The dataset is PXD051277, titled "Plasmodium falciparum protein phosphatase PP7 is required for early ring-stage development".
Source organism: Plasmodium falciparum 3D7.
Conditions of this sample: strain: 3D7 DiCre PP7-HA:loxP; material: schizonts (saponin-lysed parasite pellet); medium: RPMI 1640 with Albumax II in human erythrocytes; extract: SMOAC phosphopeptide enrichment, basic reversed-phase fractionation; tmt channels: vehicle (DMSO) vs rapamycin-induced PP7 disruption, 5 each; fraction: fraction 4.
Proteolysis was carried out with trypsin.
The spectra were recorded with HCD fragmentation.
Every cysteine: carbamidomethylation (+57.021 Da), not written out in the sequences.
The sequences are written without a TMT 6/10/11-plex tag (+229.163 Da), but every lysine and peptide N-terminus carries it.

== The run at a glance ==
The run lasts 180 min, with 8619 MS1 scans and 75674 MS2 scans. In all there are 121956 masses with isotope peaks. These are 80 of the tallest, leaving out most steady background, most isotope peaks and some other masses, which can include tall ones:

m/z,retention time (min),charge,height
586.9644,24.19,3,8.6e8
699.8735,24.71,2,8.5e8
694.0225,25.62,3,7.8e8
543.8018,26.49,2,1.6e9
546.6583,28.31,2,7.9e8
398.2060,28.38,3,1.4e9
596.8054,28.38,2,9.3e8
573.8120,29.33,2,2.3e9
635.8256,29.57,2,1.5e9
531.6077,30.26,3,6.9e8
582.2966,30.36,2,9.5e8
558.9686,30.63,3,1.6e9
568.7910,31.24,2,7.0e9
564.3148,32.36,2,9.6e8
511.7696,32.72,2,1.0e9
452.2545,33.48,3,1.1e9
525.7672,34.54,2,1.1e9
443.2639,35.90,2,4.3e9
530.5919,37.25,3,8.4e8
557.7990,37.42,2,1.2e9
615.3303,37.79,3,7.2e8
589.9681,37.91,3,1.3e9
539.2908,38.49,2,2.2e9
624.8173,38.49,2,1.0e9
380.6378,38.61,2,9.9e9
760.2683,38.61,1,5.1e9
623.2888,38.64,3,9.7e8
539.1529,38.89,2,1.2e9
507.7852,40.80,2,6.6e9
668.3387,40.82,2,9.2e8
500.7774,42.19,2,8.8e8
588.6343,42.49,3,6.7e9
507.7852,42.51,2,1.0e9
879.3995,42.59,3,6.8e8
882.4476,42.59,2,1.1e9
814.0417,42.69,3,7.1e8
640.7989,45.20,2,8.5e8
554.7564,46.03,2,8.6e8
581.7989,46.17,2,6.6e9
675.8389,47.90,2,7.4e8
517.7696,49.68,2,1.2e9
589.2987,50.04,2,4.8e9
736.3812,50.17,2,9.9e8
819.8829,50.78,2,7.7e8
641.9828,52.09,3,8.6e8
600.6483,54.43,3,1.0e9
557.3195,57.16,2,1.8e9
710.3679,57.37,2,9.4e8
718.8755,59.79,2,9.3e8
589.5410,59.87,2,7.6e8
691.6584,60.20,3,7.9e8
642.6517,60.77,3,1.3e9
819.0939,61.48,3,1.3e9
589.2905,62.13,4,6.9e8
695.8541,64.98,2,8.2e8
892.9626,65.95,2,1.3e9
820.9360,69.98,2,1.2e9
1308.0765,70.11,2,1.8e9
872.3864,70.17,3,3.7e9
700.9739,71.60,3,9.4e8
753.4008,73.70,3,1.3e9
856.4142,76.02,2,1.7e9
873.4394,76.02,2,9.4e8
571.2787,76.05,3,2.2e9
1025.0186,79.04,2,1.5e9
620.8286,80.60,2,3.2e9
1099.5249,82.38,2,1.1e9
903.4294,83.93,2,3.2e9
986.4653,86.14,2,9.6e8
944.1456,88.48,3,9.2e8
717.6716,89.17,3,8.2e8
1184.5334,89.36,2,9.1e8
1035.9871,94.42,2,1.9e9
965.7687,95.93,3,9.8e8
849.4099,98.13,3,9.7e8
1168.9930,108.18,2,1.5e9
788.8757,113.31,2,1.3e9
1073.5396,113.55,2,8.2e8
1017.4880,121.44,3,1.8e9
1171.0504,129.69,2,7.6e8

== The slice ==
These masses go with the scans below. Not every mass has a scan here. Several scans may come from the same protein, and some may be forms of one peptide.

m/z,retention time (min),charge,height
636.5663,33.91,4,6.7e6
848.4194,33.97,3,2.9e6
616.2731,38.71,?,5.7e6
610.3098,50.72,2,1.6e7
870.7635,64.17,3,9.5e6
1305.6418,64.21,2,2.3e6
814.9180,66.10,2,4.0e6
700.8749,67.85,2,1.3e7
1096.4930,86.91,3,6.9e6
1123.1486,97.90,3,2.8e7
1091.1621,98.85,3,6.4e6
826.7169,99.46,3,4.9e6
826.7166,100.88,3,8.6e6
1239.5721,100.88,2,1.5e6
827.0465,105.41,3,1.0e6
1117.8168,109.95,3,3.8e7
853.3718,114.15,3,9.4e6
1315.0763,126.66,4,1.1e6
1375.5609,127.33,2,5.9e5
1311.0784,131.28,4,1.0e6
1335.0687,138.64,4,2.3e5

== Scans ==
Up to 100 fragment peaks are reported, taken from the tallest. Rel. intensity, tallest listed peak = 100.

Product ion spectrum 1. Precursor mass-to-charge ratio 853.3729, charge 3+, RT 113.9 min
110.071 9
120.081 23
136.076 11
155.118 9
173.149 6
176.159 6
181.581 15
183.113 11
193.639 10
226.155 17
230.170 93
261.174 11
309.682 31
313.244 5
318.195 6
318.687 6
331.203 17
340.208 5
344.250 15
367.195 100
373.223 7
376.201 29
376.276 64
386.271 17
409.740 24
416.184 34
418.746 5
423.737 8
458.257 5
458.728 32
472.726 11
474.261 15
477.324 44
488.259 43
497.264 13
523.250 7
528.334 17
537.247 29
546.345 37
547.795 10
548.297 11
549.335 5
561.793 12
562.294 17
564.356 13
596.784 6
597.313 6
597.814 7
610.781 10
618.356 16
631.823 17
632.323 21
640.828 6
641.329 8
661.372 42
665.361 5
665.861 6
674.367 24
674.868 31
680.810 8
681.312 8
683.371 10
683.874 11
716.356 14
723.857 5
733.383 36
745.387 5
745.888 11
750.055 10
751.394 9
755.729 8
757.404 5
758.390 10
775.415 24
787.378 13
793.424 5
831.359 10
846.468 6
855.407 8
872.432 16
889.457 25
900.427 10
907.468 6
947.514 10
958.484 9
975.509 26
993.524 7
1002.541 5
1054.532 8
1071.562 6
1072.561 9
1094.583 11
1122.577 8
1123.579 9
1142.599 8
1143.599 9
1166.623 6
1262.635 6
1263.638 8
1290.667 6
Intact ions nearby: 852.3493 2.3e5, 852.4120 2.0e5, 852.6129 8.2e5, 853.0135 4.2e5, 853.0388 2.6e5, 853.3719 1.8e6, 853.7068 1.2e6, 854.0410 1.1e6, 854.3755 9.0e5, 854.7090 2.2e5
Explained peaks: none
ID: unassigned

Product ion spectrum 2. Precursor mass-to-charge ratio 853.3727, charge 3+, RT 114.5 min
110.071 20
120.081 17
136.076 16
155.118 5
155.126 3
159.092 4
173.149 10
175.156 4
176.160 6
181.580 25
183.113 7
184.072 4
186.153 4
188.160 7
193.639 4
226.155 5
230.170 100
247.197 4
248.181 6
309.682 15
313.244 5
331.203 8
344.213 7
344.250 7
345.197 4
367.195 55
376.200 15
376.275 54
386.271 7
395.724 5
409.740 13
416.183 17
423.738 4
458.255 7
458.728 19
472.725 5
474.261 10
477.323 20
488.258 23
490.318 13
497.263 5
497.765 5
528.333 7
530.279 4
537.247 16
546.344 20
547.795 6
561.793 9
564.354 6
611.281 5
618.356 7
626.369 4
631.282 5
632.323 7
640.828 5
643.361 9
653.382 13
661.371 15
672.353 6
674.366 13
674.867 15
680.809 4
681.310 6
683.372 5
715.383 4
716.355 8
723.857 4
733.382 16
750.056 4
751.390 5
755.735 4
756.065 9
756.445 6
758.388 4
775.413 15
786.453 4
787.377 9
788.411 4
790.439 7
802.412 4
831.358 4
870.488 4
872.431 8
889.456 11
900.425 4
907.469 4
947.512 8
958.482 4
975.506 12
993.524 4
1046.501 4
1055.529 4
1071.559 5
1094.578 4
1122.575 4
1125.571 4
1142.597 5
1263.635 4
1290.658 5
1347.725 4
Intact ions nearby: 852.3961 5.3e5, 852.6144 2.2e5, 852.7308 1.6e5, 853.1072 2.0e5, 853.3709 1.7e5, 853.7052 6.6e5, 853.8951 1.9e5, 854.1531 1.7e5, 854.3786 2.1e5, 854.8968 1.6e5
Explained peaks: none
ID: none found

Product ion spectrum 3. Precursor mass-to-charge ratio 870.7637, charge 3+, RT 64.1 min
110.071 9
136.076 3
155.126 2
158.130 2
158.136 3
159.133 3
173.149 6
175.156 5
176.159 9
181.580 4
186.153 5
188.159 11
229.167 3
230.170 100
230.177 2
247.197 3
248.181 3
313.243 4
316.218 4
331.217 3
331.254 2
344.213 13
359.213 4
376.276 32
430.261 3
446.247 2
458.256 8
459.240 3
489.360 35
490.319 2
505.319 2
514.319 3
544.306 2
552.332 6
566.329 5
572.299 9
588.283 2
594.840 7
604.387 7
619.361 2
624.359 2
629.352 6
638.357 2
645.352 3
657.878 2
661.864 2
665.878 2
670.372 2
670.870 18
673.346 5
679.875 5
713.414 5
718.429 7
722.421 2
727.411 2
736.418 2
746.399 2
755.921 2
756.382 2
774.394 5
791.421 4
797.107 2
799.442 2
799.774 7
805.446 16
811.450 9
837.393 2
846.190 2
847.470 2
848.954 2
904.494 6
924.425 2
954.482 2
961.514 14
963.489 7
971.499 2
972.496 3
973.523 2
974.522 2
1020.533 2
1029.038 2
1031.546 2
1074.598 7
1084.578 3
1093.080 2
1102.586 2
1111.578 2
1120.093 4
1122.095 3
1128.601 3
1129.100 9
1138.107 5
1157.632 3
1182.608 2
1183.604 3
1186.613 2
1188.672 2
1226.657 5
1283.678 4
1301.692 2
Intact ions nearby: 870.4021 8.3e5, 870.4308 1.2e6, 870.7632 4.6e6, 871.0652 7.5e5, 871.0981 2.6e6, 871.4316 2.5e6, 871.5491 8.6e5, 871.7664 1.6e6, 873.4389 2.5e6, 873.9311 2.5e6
Explained peaks: y(1)+ at 376.276, y(2)+ at 489.360, y(3)+ at 604.387, y(4)+ at 718.429, y(5)+ at 847.470, y(6)+ at 904.494, y(7)+ at 961.514, y(8)+ at 1074.598, b(1)+ at 344.213, b(2)+ at 458.256, b(3)+ at 572.299, b(4)+ at 673.346, b(5)+ at 774.394, b(6)++ at 566.329, b(7)+ at 1188.672, b(7)++ at 594.840, y(9)-H3PO4+ at 1157.632, b(5)-H2O+ at 756.382, b(8)-H3PO4++ at 629.352, a(1)+ at 316.218, a(2)+ at 430.261, a(3)+ at 544.306, a(4)+ at 645.352, a(5)+ at 746.399, cleaved tag at 230.170
ID: NNNTTKGS(ph)T(ph)LGGENDLK (0.99)

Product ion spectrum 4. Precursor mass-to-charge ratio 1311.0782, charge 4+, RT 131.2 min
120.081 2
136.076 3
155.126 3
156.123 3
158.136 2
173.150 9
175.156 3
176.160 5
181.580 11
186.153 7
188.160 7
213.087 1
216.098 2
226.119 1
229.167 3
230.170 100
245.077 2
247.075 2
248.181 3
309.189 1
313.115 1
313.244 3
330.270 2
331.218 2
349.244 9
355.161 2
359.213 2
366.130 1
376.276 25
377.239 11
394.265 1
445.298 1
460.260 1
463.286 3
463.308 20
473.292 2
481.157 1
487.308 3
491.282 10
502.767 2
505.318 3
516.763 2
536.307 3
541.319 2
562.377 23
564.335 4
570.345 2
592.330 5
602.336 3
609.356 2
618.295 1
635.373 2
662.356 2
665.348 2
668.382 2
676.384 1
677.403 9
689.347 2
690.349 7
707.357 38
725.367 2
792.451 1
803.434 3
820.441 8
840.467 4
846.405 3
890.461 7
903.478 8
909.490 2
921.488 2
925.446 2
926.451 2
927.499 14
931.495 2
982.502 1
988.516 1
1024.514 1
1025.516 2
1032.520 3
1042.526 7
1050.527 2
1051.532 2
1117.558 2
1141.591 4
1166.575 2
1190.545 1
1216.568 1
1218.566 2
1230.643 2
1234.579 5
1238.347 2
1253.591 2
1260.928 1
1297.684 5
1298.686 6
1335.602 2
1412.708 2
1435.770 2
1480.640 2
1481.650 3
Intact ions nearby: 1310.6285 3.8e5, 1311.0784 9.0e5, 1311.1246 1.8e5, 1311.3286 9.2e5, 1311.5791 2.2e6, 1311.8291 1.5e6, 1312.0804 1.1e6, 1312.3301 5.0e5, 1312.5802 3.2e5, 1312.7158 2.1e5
Explained peaks: y(1)+ at 376.276, y(2)+ at 463.308, y(3)+ at 562.377, y(4)+ at 677.403, y(5)+ at 840.467, y(6)+ at 927.499, y(7)+ at 1042.526, y(8)+ at 1141.591, y(10)+ at 1297.684, y(11)+ at 1412.708, b(1)+ at 377.239, b(2)+ at 491.282, b(3)+ at 592.330, b(4)+ at 707.357, b(5)+ at 820.441, b(6)+ at 921.488, b(7)+ at 1050.527, y(2)-H2O+ at 445.298, y(6)-H2O+ at 909.490, y(7)-H2O+ at 1024.514, b(4)-H2O+ at 689.347, b(6)-H2O+ at 903.478, b(7)-H2O+ at 1032.520, b(9)-H3PO4+ at 1234.579, b(11)-H3PO4+ at 1480.640, a(1)+ at 349.244, a(2)+ at 463.286, a(3)+ at 564.335, a(5)+ at 792.451, internal NT at 216.098, internal DE at 245.077, internal DM at 247.075, internal DSY at 366.130, internal KD at 473.292, internal DSYD at 481.157, internal EK at 487.308, internal DEK at 602.336, Imm-F at 120.081, Imm-Y at 136.076, cleaved tag at 230.170, b(7)+ isotope at 1051.532, y(10)+ isotope at 1298.686, b(11)-H3PO4+ isotope at 1481.650
ID: FNTDLTES(ph)DMDEVDEDEKDEKT(ph)IS(ph)DDGVVDSYDVSK (0.90)

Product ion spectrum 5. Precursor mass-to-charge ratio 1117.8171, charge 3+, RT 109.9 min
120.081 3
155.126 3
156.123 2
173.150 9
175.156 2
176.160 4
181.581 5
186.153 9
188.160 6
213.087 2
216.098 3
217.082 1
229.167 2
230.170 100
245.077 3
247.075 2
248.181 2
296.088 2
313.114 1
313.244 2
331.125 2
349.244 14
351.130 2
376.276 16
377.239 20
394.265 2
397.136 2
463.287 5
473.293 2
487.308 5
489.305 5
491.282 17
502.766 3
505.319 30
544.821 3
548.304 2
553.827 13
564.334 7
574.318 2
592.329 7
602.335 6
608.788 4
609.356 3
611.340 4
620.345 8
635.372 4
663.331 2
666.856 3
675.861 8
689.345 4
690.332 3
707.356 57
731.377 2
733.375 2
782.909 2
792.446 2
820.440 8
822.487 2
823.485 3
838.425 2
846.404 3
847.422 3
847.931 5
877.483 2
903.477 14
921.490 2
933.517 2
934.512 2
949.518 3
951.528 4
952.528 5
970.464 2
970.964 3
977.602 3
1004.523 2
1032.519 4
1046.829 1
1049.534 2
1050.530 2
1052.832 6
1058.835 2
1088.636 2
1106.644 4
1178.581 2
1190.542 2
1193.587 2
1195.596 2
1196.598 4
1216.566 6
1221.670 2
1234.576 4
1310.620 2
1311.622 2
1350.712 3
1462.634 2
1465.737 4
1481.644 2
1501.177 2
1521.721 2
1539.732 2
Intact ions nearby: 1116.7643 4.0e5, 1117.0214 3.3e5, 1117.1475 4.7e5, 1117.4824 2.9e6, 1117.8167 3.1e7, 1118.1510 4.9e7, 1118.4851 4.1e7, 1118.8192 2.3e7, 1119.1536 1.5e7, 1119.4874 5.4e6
Against scan 4, this peptide measures about 1889.85 Da lighter. The peaks in common include scan 4's b(1)+, b(2)+, b(3)+, b(4)+, b(5)+ and y(1)+.
Explained peaks: y(1)+ at 376.276, y(2)+ at 505.319, y(3)+ at 620.345, y(4)+ at 977.602, y(4)++ at 489.305, y(5)+ at 1106.644, y(5)++ at 553.827, y(6)+ at 1221.670, y(6)++ at 611.340, y(7)+ at 1350.712, y(7)++ at 675.861, y(8)+ at 1465.737, y(8)++ at 733.375, y(9)++ at 782.909, y(12)++ at 970.464, b(1)+ at 377.239, b(2)+ at 491.282, b(3)+ at 592.329, b(4)+ at 707.356, b(5)+ at 820.440, y(2)-H2O+ at 487.308, y(3)-H2O+ at 602.335, y(5)-H2O+ at 1088.636, y(5)-H2O++ at 544.821, y(7)-H2O++ at 666.856, y(10)-H2O++ at 838.425, b(3)-H2O+ at 574.318, b(4)-H2O+ at 689.345, b(4)-NH3+ at 690.332, b(6)-H3PO4+ at 903.477, b(7)-H3PO4+ at 1032.519, a(1)+ at 349.244, a(2)+ at 463.287, a(3)+ at 564.334, a(5)+ at 792.446, internal NT at 216.098, internal TD at 217.082, internal DE at 245.077, internal DM at 247.075, internal NTD-H2O at 313.114, internal NTD at 331.125, internal KD at 473.293, internal EDEK at 731.377, Imm-F at 120.081, cleaved tag at 230.170, y(12)++ isotope at 970.964
ID: FNTDLT(ph)ES(ph)DMDEVDEDEKDEK (0.99)

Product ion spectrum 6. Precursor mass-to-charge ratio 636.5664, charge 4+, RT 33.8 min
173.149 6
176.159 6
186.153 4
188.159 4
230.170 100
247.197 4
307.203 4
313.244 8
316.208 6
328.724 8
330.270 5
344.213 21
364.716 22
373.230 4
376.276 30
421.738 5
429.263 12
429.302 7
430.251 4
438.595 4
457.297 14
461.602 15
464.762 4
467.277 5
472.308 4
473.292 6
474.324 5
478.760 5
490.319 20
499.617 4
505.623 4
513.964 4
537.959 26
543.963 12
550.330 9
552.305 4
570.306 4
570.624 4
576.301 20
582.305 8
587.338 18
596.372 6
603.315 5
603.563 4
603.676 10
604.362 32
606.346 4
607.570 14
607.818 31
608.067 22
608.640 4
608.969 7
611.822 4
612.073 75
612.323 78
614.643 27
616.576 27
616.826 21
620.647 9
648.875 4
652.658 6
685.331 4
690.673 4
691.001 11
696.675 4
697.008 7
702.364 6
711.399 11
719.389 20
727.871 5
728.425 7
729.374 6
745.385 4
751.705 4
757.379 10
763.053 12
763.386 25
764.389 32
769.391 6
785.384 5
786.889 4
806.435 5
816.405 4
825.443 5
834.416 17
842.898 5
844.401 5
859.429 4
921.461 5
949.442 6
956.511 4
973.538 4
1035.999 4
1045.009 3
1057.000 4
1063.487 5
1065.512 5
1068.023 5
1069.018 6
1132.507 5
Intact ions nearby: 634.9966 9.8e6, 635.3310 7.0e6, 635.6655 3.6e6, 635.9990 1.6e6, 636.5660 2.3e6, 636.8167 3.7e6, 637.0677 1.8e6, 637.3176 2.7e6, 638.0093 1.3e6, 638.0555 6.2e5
Explained peaks: y(1)+ at 376.276, y(2)+ at 490.319, y(3)+ at 604.362, y(4)+ at 719.389, y(5)+ at 834.416, y(6)+ at 949.442, y(7)+ at 1063.487, b(1)+ at 344.213, b(2)+ at 457.297, b(3)++ at 307.203, b(4)+ at 728.425, b(4)++ at 364.716, b(5)++ at 421.738, b(6)+ at 956.511, b(6)++ at 478.760, b(7)+++ at 438.595, y(2)-H2O+ at 472.308, y(2)-NH3+ at 473.292, y(3)-NH3+ at 587.338, y(4)-NH3+ at 702.364, y(5)-H2O+ at 816.405, y(8)-H3PO4+ at 1132.507, y(9)-H3PO4++ at 745.385, y(11)-H3PO4++ at 859.429, b(3)-NH3+ at 596.372, b(4)-NH3+ at 711.399, b(5)-NH3+ at 825.443, b(7)-NH3++ at 648.875, b(10)-H3PO4++ at 806.435, b(12)-H3PO4++ at 921.461, a(2)+ at 429.302, precursor-H3PO4++++ at 612.073, cleaved tag at 230.170, precursor-H3PO4++++ isotope at 612.323
ID: NIRDNNKS(ph)NDDDNNK (0.99)

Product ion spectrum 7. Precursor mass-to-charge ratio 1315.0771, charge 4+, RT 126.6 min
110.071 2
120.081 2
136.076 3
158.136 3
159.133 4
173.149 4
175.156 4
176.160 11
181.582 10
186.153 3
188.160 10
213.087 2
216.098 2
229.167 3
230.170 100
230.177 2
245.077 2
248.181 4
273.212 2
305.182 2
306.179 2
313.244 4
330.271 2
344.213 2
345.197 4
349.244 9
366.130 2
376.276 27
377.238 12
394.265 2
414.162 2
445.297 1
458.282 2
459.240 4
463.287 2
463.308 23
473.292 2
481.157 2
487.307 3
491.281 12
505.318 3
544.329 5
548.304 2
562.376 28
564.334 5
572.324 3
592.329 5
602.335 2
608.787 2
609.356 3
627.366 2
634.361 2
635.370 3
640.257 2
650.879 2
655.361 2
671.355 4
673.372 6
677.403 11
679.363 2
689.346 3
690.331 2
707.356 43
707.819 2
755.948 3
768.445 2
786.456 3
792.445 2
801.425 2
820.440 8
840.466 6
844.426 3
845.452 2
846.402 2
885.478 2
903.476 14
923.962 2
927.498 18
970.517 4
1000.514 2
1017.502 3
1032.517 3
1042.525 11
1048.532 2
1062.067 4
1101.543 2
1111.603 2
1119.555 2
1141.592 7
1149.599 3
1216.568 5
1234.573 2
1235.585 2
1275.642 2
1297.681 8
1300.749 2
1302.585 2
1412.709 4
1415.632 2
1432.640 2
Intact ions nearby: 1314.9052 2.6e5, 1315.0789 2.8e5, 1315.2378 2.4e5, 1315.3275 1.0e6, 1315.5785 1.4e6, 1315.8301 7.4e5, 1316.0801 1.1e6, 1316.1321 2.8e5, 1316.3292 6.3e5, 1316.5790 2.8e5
Against scan 4, the neutral mass is about 16.00 Da heavier. The peaks in common include that scan's y(3)+, y(4)+, y(5)+, y(6)+, y(7)+, y(8)+, y(10)+ and y(11)+.
Explained peaks: y(1)+ at 376.276, y(2)+ at 463.308, y(3)+ at 562.376, y(4)+ at 677.403, y(5)+ at 840.466, y(6)+ at 927.498, y(7)+ at 1042.525, y(8)+ at 1141.592, y(10)+ at 1297.681, y(11)+ at 1412.709, b(1)+ at 377.238, b(2)+ at 491.281, b(3)+ at 592.329, b(4)+ at 707.356, b(5)+ at 820.440, y(2)-H2O+ at 445.297, b(4)-H2O+ at 689.346, b(4)-NH3+ at 690.331, b(6)-H3PO4+ at 903.476, b(7)-H3PO4+ at 1032.517, b(8)-H3PO4+ at 1119.555, b(9)-H3PO4+ at 1234.573, a(1)+ at 349.244, a(2)+ at 463.287, a(3)+ at 564.334, a(4)+ at 679.363, a(5)+ at 792.445, internal NT at 216.098, internal DE at 245.077, internal DSY at 366.130, internal KD at 473.292, internal DSYD at 481.157, internal EK at 487.307, internal DEK at 602.335, Imm-F at 120.081, Imm-Y at 136.076, cleaved tag at 230.170, b(9)-H3PO4+ isotope at 1235.585
ID: FNTDLT(ph)ESDM(ox)DEVDEDEKDEKT(ph)IS(ph)DDGVVDSYDVSK (0.65); alternatively FNTDLTES(ph)DM(ox)DEVDEDEKDEKT(ph)IS(ph)DDGVVDSYDVSK (0.20); alternatively FNTDLT(ph)ES(ph)DM(ox)DEVDEDEKDEKTIS(ph)DDGVVDSYDVSK (0.05)

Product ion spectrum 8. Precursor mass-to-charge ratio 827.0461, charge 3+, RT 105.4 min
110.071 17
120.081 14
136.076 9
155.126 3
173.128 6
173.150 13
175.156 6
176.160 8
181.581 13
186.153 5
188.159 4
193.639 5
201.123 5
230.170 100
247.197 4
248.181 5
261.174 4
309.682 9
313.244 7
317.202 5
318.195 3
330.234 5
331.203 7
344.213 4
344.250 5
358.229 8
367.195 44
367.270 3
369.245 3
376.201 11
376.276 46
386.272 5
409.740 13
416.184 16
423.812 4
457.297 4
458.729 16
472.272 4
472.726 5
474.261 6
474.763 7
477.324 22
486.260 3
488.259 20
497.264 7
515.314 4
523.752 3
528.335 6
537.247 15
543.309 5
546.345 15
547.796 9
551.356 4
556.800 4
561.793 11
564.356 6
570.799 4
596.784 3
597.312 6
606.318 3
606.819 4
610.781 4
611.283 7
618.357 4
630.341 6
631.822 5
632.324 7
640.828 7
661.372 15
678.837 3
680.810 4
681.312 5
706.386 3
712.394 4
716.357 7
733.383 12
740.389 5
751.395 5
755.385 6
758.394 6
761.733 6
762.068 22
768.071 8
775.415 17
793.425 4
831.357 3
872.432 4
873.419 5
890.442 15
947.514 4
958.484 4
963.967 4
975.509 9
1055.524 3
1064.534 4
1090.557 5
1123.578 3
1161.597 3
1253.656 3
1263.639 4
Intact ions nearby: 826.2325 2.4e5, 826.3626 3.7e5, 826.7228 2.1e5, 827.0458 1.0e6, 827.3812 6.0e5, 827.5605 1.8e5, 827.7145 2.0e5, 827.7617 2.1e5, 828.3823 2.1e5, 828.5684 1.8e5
Explained peaks: y(1)+ at 376.276, y(2)+ at 477.324, y(3)+ at 564.356, y(5)+ at 793.425, b(1)+ at 386.272, b(1)++ at 193.639, b(4)+ at 831.357, b(4)++ at 416.184, b(5)++ at 472.726, b(6)++ at 537.247, b(7)++ at 610.781, y(3)-H2O+ at 546.345, y(4)-H2O+ at 661.372, y(5)-H2O+ at 775.415, y(6)-NH3+ at 890.442, b(3)-H3PO4+ at 618.357, b(3)-H3PO4++ at 309.682, b(4)-H3PO4+ at 733.383, b(4)-H3PO4++ at 367.195, b(6)-H3PO4+ at 975.509, b(6)-H3PO4++ at 488.259, b(7)-H3PO4++ at 561.793, b(8)-H3PO4++ at 597.312, b(9)-H3PO4++ at 680.810, Imm-F at 120.081, Imm-Y at 136.076, cleaved tag at 230.170, b(7)++ isotope at 611.283, b(9)-H3PO4++ isotope at 681.312
ID: RYS(ph)DIEFAS(ph)LNNDSTK with an M+1 precursor (0.20); alternatively RYS(ph)DIEFASLNNDS(ph)TK with an M+1 precursor (0.15); alternatively anything else (0.65)

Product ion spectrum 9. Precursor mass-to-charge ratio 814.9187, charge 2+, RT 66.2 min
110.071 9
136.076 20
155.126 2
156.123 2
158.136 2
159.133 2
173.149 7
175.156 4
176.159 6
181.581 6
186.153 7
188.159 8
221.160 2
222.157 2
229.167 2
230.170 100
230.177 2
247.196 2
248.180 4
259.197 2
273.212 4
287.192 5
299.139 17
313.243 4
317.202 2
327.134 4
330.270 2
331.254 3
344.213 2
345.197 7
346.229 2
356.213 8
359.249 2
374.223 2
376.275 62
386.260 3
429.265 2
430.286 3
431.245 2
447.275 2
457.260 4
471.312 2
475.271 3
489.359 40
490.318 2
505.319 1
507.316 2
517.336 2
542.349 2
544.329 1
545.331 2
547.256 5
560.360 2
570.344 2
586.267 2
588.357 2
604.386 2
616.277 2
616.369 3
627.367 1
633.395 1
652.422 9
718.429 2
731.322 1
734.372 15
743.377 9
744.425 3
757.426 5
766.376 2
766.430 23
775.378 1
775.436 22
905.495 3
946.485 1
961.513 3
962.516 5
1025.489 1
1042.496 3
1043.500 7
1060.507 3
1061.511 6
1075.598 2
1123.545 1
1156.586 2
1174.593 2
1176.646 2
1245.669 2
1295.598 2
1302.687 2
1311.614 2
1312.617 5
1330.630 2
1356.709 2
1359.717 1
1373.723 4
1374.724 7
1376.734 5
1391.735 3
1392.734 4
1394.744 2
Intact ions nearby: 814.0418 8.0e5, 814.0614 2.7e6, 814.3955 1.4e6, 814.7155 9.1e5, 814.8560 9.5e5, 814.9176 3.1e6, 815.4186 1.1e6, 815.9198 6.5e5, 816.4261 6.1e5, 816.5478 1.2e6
Compared with scan 3, the neutral mass is about 981.45 Da lighter. Recurring here: scan 3's y(1)+, y(2)+, y(3)+, y(4)+ and y(7)+.
Explained peaks: y(1)+ at 376.275, y(2)+ at 489.359, y(3)+ at 604.386, y(4)+ at 718.429, y(7)+ at 961.513, b(1)+ at 287.192, b(2)+ at 374.223, y(1)-NH3+ at 359.249, b(2)-H2O+ at 356.213, b(3)-H3PO4+ at 457.260, b(4)-H3PO4+ at 570.344, b(5)-H3PO4+ at 627.367, b(9)-H3PO4+ at 1042.496, a(1)+ at 259.197, a(2)+ at 346.229, cleaved tag at 230.170
ID: GST(ph)LGGENDLK (0.90); alternatively GS(ph)TLGGENDLK (0.10)

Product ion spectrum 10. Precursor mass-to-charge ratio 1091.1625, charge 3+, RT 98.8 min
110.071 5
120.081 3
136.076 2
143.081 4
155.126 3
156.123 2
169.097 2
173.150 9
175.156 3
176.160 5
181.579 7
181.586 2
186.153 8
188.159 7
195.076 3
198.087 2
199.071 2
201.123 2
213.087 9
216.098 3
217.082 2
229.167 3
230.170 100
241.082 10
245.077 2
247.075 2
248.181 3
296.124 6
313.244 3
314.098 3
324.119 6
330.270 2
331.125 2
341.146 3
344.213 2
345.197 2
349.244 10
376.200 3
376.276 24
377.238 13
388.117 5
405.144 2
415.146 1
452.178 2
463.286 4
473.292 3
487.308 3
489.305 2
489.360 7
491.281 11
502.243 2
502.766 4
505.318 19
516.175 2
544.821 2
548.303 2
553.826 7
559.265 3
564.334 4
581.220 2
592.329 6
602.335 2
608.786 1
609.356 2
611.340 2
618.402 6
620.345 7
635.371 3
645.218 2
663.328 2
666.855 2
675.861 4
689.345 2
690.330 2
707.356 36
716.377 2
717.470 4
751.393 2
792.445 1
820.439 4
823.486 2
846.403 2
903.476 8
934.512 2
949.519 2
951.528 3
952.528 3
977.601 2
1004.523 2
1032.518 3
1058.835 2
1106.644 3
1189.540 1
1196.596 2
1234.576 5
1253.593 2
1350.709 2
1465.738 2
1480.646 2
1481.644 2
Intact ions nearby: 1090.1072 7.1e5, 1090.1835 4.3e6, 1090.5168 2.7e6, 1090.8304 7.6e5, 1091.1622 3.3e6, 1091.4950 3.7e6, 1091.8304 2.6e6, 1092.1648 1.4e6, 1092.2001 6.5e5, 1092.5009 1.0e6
Against scan 5, the neutral mass is about 79.96 Da lighter. The peaks in common include scan 5's y(4)+, y(4)++, y(5)+, y(5)++, y(6)++, y(7)+, y(7)++ and y(8)+.
Explained peaks: y(1)+ at 376.276, y(2)+ at 505.318, y(3)+ at 620.345, y(4)+ at 977.601, y(4)++ at 489.305, y(5)+ at 1106.644, y(5)++ at 553.826, y(6)++ at 611.340, y(7)+ at 1350.709, y(7)++ at 675.861, y(8)+ at 1465.738, b(1)+ at 377.238, b(2)+ at 491.281, b(3)+ at 592.329, b(4)+ at 707.356, b(5)+ at 820.439, y(2)-H2O+ at 487.308, y(3)-H2O+ at 602.335, y(5)-H2O++ at 544.821, y(7)-H2O++ at 666.855, b(4)-H2O+ at 689.345, b(4)-NH3+ at 690.330, b(6)-H3PO4+ at 903.476, b(7)-H3PO4+ at 1032.518, b(9)-H3PO4+ at 1234.576, b(11)-H3PO4+ at 1480.646, a(1)+ at 349.244, a(2)+ at 463.286, a(3)+ at 564.334, a(5)+ at 792.445, internal NTD at 331.125, Imm-F at 120.081, cleaved tag at 230.170, b(11)-H3PO4+ isotope at 1481.644
ID: FNTDLT(ph)ESDMDEVDEDEKDEK (0.70); alternatively FNTDLTES(ph)DMDEVDEDEKDEK (0.30)

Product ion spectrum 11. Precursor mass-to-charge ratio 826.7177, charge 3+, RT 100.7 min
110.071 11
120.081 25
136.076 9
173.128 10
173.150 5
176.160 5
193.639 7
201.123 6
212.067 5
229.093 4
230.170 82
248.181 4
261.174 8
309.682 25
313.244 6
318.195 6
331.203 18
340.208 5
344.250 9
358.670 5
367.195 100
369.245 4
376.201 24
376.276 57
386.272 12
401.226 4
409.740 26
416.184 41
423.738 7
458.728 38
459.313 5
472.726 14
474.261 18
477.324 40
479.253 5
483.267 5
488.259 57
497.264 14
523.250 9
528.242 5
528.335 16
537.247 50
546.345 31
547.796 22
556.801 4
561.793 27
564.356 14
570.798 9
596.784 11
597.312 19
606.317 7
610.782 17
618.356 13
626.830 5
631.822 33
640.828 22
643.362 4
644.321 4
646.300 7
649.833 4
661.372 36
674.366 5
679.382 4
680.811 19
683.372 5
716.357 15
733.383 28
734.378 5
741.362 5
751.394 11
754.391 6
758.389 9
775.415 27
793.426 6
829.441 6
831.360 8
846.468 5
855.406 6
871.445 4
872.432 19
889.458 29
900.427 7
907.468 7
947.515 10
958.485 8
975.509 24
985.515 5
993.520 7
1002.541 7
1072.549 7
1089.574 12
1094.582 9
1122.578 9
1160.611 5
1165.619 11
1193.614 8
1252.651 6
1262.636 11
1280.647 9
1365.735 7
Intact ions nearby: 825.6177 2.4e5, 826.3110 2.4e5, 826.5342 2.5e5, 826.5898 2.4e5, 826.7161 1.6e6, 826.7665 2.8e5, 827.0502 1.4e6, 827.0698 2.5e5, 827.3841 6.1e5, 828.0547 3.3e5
Explained peaks: y(1)+ at 376.276, y(2)+ at 477.324, y(3)+ at 644.321, b(1)+ at 386.272, b(1)++ at 193.639, b(3)++ at 358.670, b(4)+ at 831.360, b(4)++ at 416.184, b(5)++ at 472.726, b(6)++ at 537.247, b(7)++ at 610.782, b(8)++ at 646.300, y(2)-H2O+ at 459.313, y(3)-H3PO4+ at 546.345, y(4)-H3PO4+ at 661.372, y(5)-H3PO4+ at 775.415, y(6)-H3PO4+ at 889.458, y(7)-H3PO4+ at 1002.541, y(8)-H3PO4+ at 1089.574, y(9)-H3PO4+ at 1160.611, b(3)-H3PO4+ at 618.356, b(3)-H3PO4++ at 309.682, b(4)-H3PO4+ at 733.383, b(4)-H3PO4++ at 367.195, b(5)-H3PO4+ at 846.468, b(5)-H3PO4++ at 423.738, b(6)-H3PO4+ at 975.509, b(6)-H3PO4++ at 488.259, b(6)-H2O++ at 528.242, b(7)-H3PO4+ at 1122.578, b(7)-H3PO4++ at 561.793, b(8)-H3PO4+ at 1193.614, b(8)-H3PO4++ at 597.312, b(9)-H3PO4+ at 1280.647, b(9)-H3PO4++ at 640.828, b(9)-H2O++ at 680.811, b(11)-H3PO4++ at 754.391, internal SL-CO at 173.128, internal SL at 201.123, internal NN at 229.093, Imm-F at 120.081, Imm-Y at 136.076, cleaved tag at 230.170
ID: RYS(ph)DIEFASLNNDS(ph)TK (0.98)

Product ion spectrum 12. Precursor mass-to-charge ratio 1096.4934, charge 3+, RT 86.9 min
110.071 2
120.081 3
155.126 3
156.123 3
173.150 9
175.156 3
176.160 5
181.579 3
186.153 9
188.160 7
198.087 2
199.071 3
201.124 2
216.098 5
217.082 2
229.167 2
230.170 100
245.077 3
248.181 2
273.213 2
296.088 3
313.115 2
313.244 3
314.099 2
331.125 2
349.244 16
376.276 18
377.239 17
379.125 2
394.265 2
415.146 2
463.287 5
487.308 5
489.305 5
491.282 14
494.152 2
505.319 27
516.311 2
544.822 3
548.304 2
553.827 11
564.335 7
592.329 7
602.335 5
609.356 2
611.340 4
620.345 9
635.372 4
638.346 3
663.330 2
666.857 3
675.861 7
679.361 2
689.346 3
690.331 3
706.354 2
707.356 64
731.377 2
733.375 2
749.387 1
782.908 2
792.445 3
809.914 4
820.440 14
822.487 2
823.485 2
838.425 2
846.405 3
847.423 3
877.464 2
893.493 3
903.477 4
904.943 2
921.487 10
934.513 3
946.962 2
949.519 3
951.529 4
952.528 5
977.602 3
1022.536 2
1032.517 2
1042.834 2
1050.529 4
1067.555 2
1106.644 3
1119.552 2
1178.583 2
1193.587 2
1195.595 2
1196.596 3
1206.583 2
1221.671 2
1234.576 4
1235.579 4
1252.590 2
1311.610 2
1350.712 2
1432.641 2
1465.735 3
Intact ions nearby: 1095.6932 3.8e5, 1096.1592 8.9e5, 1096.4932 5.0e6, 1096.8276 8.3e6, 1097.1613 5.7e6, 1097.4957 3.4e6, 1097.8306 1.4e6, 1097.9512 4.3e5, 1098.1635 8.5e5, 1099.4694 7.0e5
Against scan 5, the neutral mass is about 63.97 Da lighter. The peaks in common include scan 5's y(5)++, y(6)+, y(6)++, y(7)+, y(7)++, y(8)+, y(8)++ and y(9)++.
Explained peaks: y(1)+ at 376.276, y(2)+ at 505.319, y(3)+ at 620.345, y(4)+ at 977.602, y(4)++ at 489.305, y(5)+ at 1106.644, y(5)++ at 553.827, y(6)+ at 1221.671, y(6)++ at 611.340, y(7)+ at 1350.712, y(7)++ at 675.861, y(8)+ at 1465.735, y(8)++ at 733.375, y(9)++ at 782.908, y(10)++ at 847.423, y(11)++ at 904.943, b(1)+ at 377.239, b(2)+ at 491.282, b(3)+ at 592.329, b(4)+ at 707.356, b(5)+ at 820.440, b(6)+ at 921.487, b(7)+ at 1050.529, y(2)-H2O+ at 487.308, y(3)-H2O+ at 602.335, y(5)-H2O++ at 544.822, y(7)-H2O++ at 666.857, y(10)-H2O++ at 838.425, b(4)-H2O+ at 689.346, b(4)-NH3+ at 690.331, b(6)-H2O+ at 903.477, b(7)-H2O+ at 1032.517, b(8)-H3PO4+ at 1119.552, b(9)-H3PO4+ at 1234.576, a(1)+ at 349.244, a(2)+ at 463.287, a(3)+ at 564.335, a(4)+ at 679.361, a(5)+ at 792.445, a(6)+ at 893.493, a(7)+ at 1022.536, internal NT-H2O at 198.087, internal TD-H2O at 199.071, internal NT at 216.098, internal TD at 217.082, internal DE at 245.077, internal NTD-H2O at 313.115, internal NTD at 331.125, internal EDEK at 731.377, Imm-F at 120.081, cleaved tag at 230.170, b(9)-H3PO4+ isotope at 1235.579
ID: FNTDLTES(ph)DM(ox)DEVDEDEKDEK (0.99)

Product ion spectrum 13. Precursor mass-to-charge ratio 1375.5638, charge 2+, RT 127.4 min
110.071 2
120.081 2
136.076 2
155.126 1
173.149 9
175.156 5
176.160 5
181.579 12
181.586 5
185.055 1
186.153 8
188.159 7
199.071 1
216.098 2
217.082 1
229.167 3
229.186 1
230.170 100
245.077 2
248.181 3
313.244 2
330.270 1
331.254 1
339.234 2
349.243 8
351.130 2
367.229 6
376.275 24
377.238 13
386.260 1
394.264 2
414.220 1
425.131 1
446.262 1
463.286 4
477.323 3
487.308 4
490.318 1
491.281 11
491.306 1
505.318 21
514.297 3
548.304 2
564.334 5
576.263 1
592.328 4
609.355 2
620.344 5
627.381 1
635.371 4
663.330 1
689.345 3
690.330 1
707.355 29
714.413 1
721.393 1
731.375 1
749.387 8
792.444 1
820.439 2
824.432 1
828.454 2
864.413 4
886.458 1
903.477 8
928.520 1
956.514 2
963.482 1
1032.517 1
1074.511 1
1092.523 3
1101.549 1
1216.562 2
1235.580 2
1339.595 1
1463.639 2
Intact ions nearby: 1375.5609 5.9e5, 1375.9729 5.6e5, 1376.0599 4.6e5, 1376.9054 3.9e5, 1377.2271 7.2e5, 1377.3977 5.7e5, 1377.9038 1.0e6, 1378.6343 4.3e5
Relative to scan 5, the neutral mass is about 601.32 Da lighter. Recurring here: that scan's b(1)+, b(2)+, b(3)+, b(4)+, b(5)+, y(1)+, y(2)+ and y(3)+. Shifted by that mass: scan 5's y(7)+ to 749.387 (y(4)+ here), y(8)+ to 864.413 (y(5)+ here).
Explained peaks: y(1)+ at 376.275, y(2)+ at 505.318, y(3)+ at 620.344, y(4)+ at 749.387, y(5)+ at 864.413, y(6)+ at 963.482, y(7)+ at 1092.523, b(1)+ at 377.238, b(2)+ at 491.281, b(3)+ at 592.328, b(4)+ at 707.355, b(5)+ at 820.439, y(2)-H2O+ at 487.308, y(4)-H2O+ at 731.375, y(7)-H2O+ at 1074.511, b(4)-H2O+ at 689.345, b(4)-NH3+ at 690.330, b(6)-H3PO4+ at 903.477, b(7)-H3PO4+ at 1032.517, a(1)+ at 349.243, a(2)+ at 463.286, a(3)+ at 564.334, a(5)+ at 792.444, internal TD-H2O at 199.071, internal NT at 216.098, internal TD at 217.082, internal DE at 245.077, Imm-F at 120.081, cleaved tag at 230.170
ID: FNTDLT(ph)ES(ph)DMDEVDEDEK (0.99)

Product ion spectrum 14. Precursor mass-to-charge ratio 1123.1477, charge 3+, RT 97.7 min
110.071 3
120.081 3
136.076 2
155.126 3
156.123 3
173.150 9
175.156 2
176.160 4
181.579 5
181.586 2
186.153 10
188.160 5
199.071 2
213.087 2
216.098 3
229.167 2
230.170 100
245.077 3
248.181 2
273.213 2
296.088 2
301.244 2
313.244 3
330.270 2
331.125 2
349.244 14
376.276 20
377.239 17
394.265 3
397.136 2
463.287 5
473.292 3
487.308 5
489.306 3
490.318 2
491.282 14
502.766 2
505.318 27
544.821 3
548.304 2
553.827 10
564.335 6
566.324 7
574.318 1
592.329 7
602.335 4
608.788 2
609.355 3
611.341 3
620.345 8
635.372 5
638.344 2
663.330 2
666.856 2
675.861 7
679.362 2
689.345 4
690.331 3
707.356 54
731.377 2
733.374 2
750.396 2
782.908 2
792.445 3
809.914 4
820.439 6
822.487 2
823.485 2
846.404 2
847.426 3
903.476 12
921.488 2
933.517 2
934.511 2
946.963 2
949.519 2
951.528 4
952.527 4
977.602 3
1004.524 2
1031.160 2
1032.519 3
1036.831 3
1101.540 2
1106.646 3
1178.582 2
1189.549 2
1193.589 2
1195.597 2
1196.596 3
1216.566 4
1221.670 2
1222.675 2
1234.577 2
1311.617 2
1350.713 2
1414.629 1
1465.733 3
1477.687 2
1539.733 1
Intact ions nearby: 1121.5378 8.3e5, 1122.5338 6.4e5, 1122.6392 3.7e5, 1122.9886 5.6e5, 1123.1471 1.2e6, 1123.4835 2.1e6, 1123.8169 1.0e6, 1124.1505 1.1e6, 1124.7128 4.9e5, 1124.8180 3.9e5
Compared with scan 12, the neutral mass is about 79.96 Da heavier. Recurring here: that scan's y(6)+, y(6)++, y(7)+, y(7)++, y(8)+, y(8)++, y(9)++ and y(10)++.
Explained peaks: y(1)+ at 376.276, y(2)+ at 505.318, y(3)+ at 620.345, y(4)+ at 977.602, y(4)++ at 489.306, y(5)+ at 1106.646, y(5)++ at 553.827, y(6)+ at 1221.670, y(6)++ at 611.341, y(7)+ at 1350.713, y(7)++ at 675.861, y(8)+ at 1465.733, y(8)++ at 733.374, y(9)++ at 782.908, y(10)++ at 847.426, b(1)+ at 377.239, b(2)+ at 491.282, b(3)+ at 592.329, b(4)+ at 707.356, b(5)+ at 820.439, y(2)-H2O+ at 487.308, y(3)-H2O+ at 602.335, y(5)-H2O++ at 544.821, y(7)-H2O++ at 666.856, b(3)-H2O+ at 574.318, b(4)-H2O+ at 689.345, b(4)-NH3+ at 690.331, b(6)-H3PO4+ at 903.476, b(7)-H3PO4+ at 1032.519, a(1)+ at 349.244, a(2)+ at 463.287, a(3)+ at 564.335, a(4)+ at 679.362, a(5)+ at 792.445, internal NT at 216.098, internal DE at 245.077, internal NTD at 331.125, internal KD at 473.292, internal EDEK at 731.377, Imm-F at 120.081, cleaved tag at 230.170, y(6)+ isotope at 1222.675
ID: FNTDLT(ph)ES(ph)DM(ox)DEVDEDEKDEK (0.99)

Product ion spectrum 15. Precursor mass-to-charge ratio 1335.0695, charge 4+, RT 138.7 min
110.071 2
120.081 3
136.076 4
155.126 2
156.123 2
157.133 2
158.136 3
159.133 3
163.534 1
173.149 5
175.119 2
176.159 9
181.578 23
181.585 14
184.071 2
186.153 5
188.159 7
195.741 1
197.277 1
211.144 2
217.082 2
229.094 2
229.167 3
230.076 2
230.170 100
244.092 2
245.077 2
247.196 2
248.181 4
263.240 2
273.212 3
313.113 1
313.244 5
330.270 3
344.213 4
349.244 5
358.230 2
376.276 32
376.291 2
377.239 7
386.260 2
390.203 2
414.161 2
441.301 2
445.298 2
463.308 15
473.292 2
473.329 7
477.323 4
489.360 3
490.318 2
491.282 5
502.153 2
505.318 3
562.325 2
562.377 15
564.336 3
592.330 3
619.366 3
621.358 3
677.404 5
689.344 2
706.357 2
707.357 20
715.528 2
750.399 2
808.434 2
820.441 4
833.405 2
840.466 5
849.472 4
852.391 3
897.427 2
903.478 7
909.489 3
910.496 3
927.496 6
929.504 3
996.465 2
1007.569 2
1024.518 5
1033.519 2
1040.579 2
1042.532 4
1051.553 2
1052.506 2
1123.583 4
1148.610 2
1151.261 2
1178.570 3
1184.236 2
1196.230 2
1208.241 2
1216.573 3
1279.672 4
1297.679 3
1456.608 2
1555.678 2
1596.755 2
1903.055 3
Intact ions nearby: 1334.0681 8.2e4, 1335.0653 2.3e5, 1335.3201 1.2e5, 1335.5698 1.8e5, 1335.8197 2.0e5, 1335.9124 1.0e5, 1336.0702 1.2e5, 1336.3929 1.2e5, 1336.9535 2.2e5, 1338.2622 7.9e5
Compared with scan 4, the neutral mass is about 95.97 Da heavier. Shared peaks include that scan's y(1)+, y(2)+, y(3)+, y(4)+, y(5)+, y(6)+, y(7)+ and y(10)+.
Explained peaks: y(1)+ at 376.276, y(2)+ at 463.308, y(3)+ at 562.377, y(4)+ at 677.404, y(5)+ at 840.466, y(6)+ at 927.496, y(7)+ at 1042.532, y(10)+ at 1297.679, b(1)+ at 377.239, b(2)+ at 491.282, b(3)+ at 592.330, b(4)+ at 707.357, b(5)+ at 820.441, y(2)-H2O+ at 445.298, y(6)-H2O+ at 909.489, y(7)-H2O+ at 1024.518, y(8)-H2O+ at 1123.583, y(10)-H2O+ at 1279.672, y(13)-H3PO4+ at 1596.755, b(4)-H2O+ at 689.344, b(6)-H3PO4+ at 903.478, a(1)+ at 349.244, a(3)+ at 564.336, Imm-F at 120.081, Imm-Y at 136.076, cleaved tag at 230.170, y(6)-H2O+ isotope at 910.496
ID: FNTDLT(ph)ES(ph)DM(ox)DEVDEDEKDEKT(ph)IS(ph)DDGVVDSYDVSK (0.60); alternatively FNTDLT(ph)ES(ph)DM(ox)DEVDEDEKDEKT(ph)ISDDGVVDS(ph)YDVSK (0.15); alternatively FNTDLT(ph)ES(ph)DM(ox)DEVDEDEKDEKTIS(ph)DDGVVDS(ph)YDVSK (0.05); alternatively anything else (0.20)

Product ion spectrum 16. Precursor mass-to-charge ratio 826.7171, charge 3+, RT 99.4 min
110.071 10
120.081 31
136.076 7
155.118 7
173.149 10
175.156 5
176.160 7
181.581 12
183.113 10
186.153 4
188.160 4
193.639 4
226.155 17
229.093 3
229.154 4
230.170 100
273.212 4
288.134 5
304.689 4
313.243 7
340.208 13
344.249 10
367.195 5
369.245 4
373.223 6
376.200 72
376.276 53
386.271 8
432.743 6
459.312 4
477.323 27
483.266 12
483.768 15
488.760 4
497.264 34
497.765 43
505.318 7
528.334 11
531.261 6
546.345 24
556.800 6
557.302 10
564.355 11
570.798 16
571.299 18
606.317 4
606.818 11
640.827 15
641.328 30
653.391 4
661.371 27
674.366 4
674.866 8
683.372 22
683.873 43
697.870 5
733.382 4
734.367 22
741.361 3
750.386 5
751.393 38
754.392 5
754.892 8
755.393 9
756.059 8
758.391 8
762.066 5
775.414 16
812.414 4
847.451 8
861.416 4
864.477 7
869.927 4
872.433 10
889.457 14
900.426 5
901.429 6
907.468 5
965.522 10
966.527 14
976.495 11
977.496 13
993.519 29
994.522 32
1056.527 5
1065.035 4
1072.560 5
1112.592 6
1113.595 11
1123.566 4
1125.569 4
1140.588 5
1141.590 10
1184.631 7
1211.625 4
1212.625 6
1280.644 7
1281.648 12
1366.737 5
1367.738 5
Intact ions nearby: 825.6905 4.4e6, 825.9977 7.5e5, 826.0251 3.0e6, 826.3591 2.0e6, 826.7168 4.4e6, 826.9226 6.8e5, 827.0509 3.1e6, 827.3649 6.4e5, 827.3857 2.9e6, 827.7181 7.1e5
The same precursor as scan 11. A modification may sit on another residue here, which would move the fragments between the two sites. The peaks in common include that scan's b(1)+, b(1)++, y(1)+ and y(2)+.
Explained peaks: y(1)+ at 376.276, y(2)+ at 477.323, b(1)+ at 386.271, b(1)++ at 193.639, b(4)+ at 751.393, b(4)++ at 376.200, b(5)+ at 864.477, b(5)++ at 432.743, b(6)+ at 993.519, b(6)++ at 497.264, b(7)+ at 1140.588, b(7)++ at 570.798, b(8)+ at 1211.625, b(8)++ at 606.317, y(2)-H2O+ at 459.312, y(3)-H3PO4+ at 546.345, y(4)-H3PO4+ at 661.371, y(5)-H3PO4+ at 775.414, y(6)-H3PO4+ at 889.457, b(4)-H2O+ at 733.382, b(4)-NH3+ at 734.367, b(4)-H2O++ at 367.195, b(5)-NH3+ at 847.451, b(6)-NH3+ at 976.495, b(7)-NH3+ at 1123.566, b(9)-H3PO4+ at 1280.644, b(9)-H3PO4++ at 640.827, b(11)-H3PO4++ at 754.392, a(6)+ at 965.522, a(7)+ at 1112.592, internal NN at 229.093, Imm-F at 120.081, Imm-Y at 136.076, cleaved tag at 230.170, b(6)++ isotope at 497.765, b(7)++ isotope at 571.299, b(11)-H3PO4++ isotope at 754.892, b(11)-H3PO4++ 2nd isotope at 755.393, b(6)-NH3+ isotope at 977.496, b(6)+ isotope at 994.522, b(9)-H3PO4+ isotope at 1281.648
ID: RYSDIEFAS(ph)LNNDS(ph)TK (0.95)

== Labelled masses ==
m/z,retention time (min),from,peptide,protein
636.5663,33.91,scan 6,NIRDNNKS(ph)NDDDNNK,"Mannose-6-phosphate isomerase, putative (Q8IAL6)"
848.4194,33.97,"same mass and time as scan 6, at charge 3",NIRDNNKS(ph)NDDDNNK,"Mannose-6-phosphate isomerase, putative (Q8IAL6)"
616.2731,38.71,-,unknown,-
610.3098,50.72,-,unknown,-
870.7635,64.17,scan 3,NNNTTKGS(ph)T(ph)LGGENDLK,"Mannose-6-phosphate isomerase, putative (Q8IAL6)"
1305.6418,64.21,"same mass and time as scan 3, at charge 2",NNNTTKGS(ph)T(ph)LGGENDLK,"Mannose-6-phosphate isomerase, putative (Q8IAL6)"
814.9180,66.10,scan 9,GST(ph)LGGENDLK (site uncertain),"Mannose-6-phosphate isomerase, putative (Q8IAL6)"
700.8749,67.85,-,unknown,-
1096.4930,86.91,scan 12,FNTDLTES(ph)DM(ox)DEVDEDEKDEK,"Mannose-6-phosphate isomerase, putative (Q8IAL6)"
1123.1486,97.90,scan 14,FNTDLT(ph)ES(ph)DM(ox)DEVDEDEKDEK,"Mannose-6-phosphate isomerase, putative (Q8IAL6)"
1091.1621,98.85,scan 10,FNTDLT(ph)ESDMDEVDEDEKDEK (site uncertain),"Mannose-6-phosphate isomerase, putative (Q8IAL6)"
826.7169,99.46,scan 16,RYSDIEFAS(ph)LNNDS(ph)TK,"Mannose-6-phosphate isomerase, putative (Q8IAL6)"
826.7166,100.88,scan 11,RYS(ph)DIEFASLNNDS(ph)TK,"Mannose-6-phosphate isomerase, putative (Q8IAL6)"
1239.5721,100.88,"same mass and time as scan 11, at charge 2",RYS(ph)DIEFASLNNDS(ph)TK,"Mannose-6-phosphate isomerase, putative (Q8IAL6)"
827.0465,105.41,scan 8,RYS(ph)DIEFAS(ph)LNNDSTK with an M+1 precursor (only a guess),"Mannose-6-phosphate isomerase, putative (Q8IAL6), if the peptide is right"
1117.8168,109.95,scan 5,FNTDLT(ph)ES(ph)DMDEVDEDEKDEK,"Mannose-6-phosphate isomerase, putative (Q8IAL6)"
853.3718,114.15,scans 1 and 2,unknown,-
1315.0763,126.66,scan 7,FNTDLT(ph)ESDM(ox)DEVDEDEKDEKT(ph)IS(ph)DDGVVDSYDVSK (site uncertain),"Mannose-6-phosphate isomerase, putative (Q8IAL6)"
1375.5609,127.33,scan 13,FNTDLT(ph)ES(ph)DMDEVDEDEK,"Mannose-6-phosphate isomerase, putative (Q8IAL6)"
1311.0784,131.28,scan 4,FNTDLTES(ph)DMDEVDEDEKDEKT(ph)IS(ph)DDGVVDSYDVSK,"Mannose-6-phosphate isomerase, putative (Q8IAL6)"
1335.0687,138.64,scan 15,FNTDLT(ph)ES(ph)DM(ox)DEVDEDEKDEKT(ph)IS(ph)DDGVVDSYDVSK (uncertain),"Mannose-6-phosphate isomerase, putative (Q8IAL6), if the peptide is right"

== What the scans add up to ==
- Scans 3, 4, 5, 6, 7, 9, 10, 11, 12, 13, 14 and 16: 7 peptides of Mannose-6-phosphate isomerase, putative (PF3D7_0801800, Q8IAL6). These scans cover residues 111-125, 206-238 and 585-620 of its 1011 residues. Scans 8 and 15 may belong here too.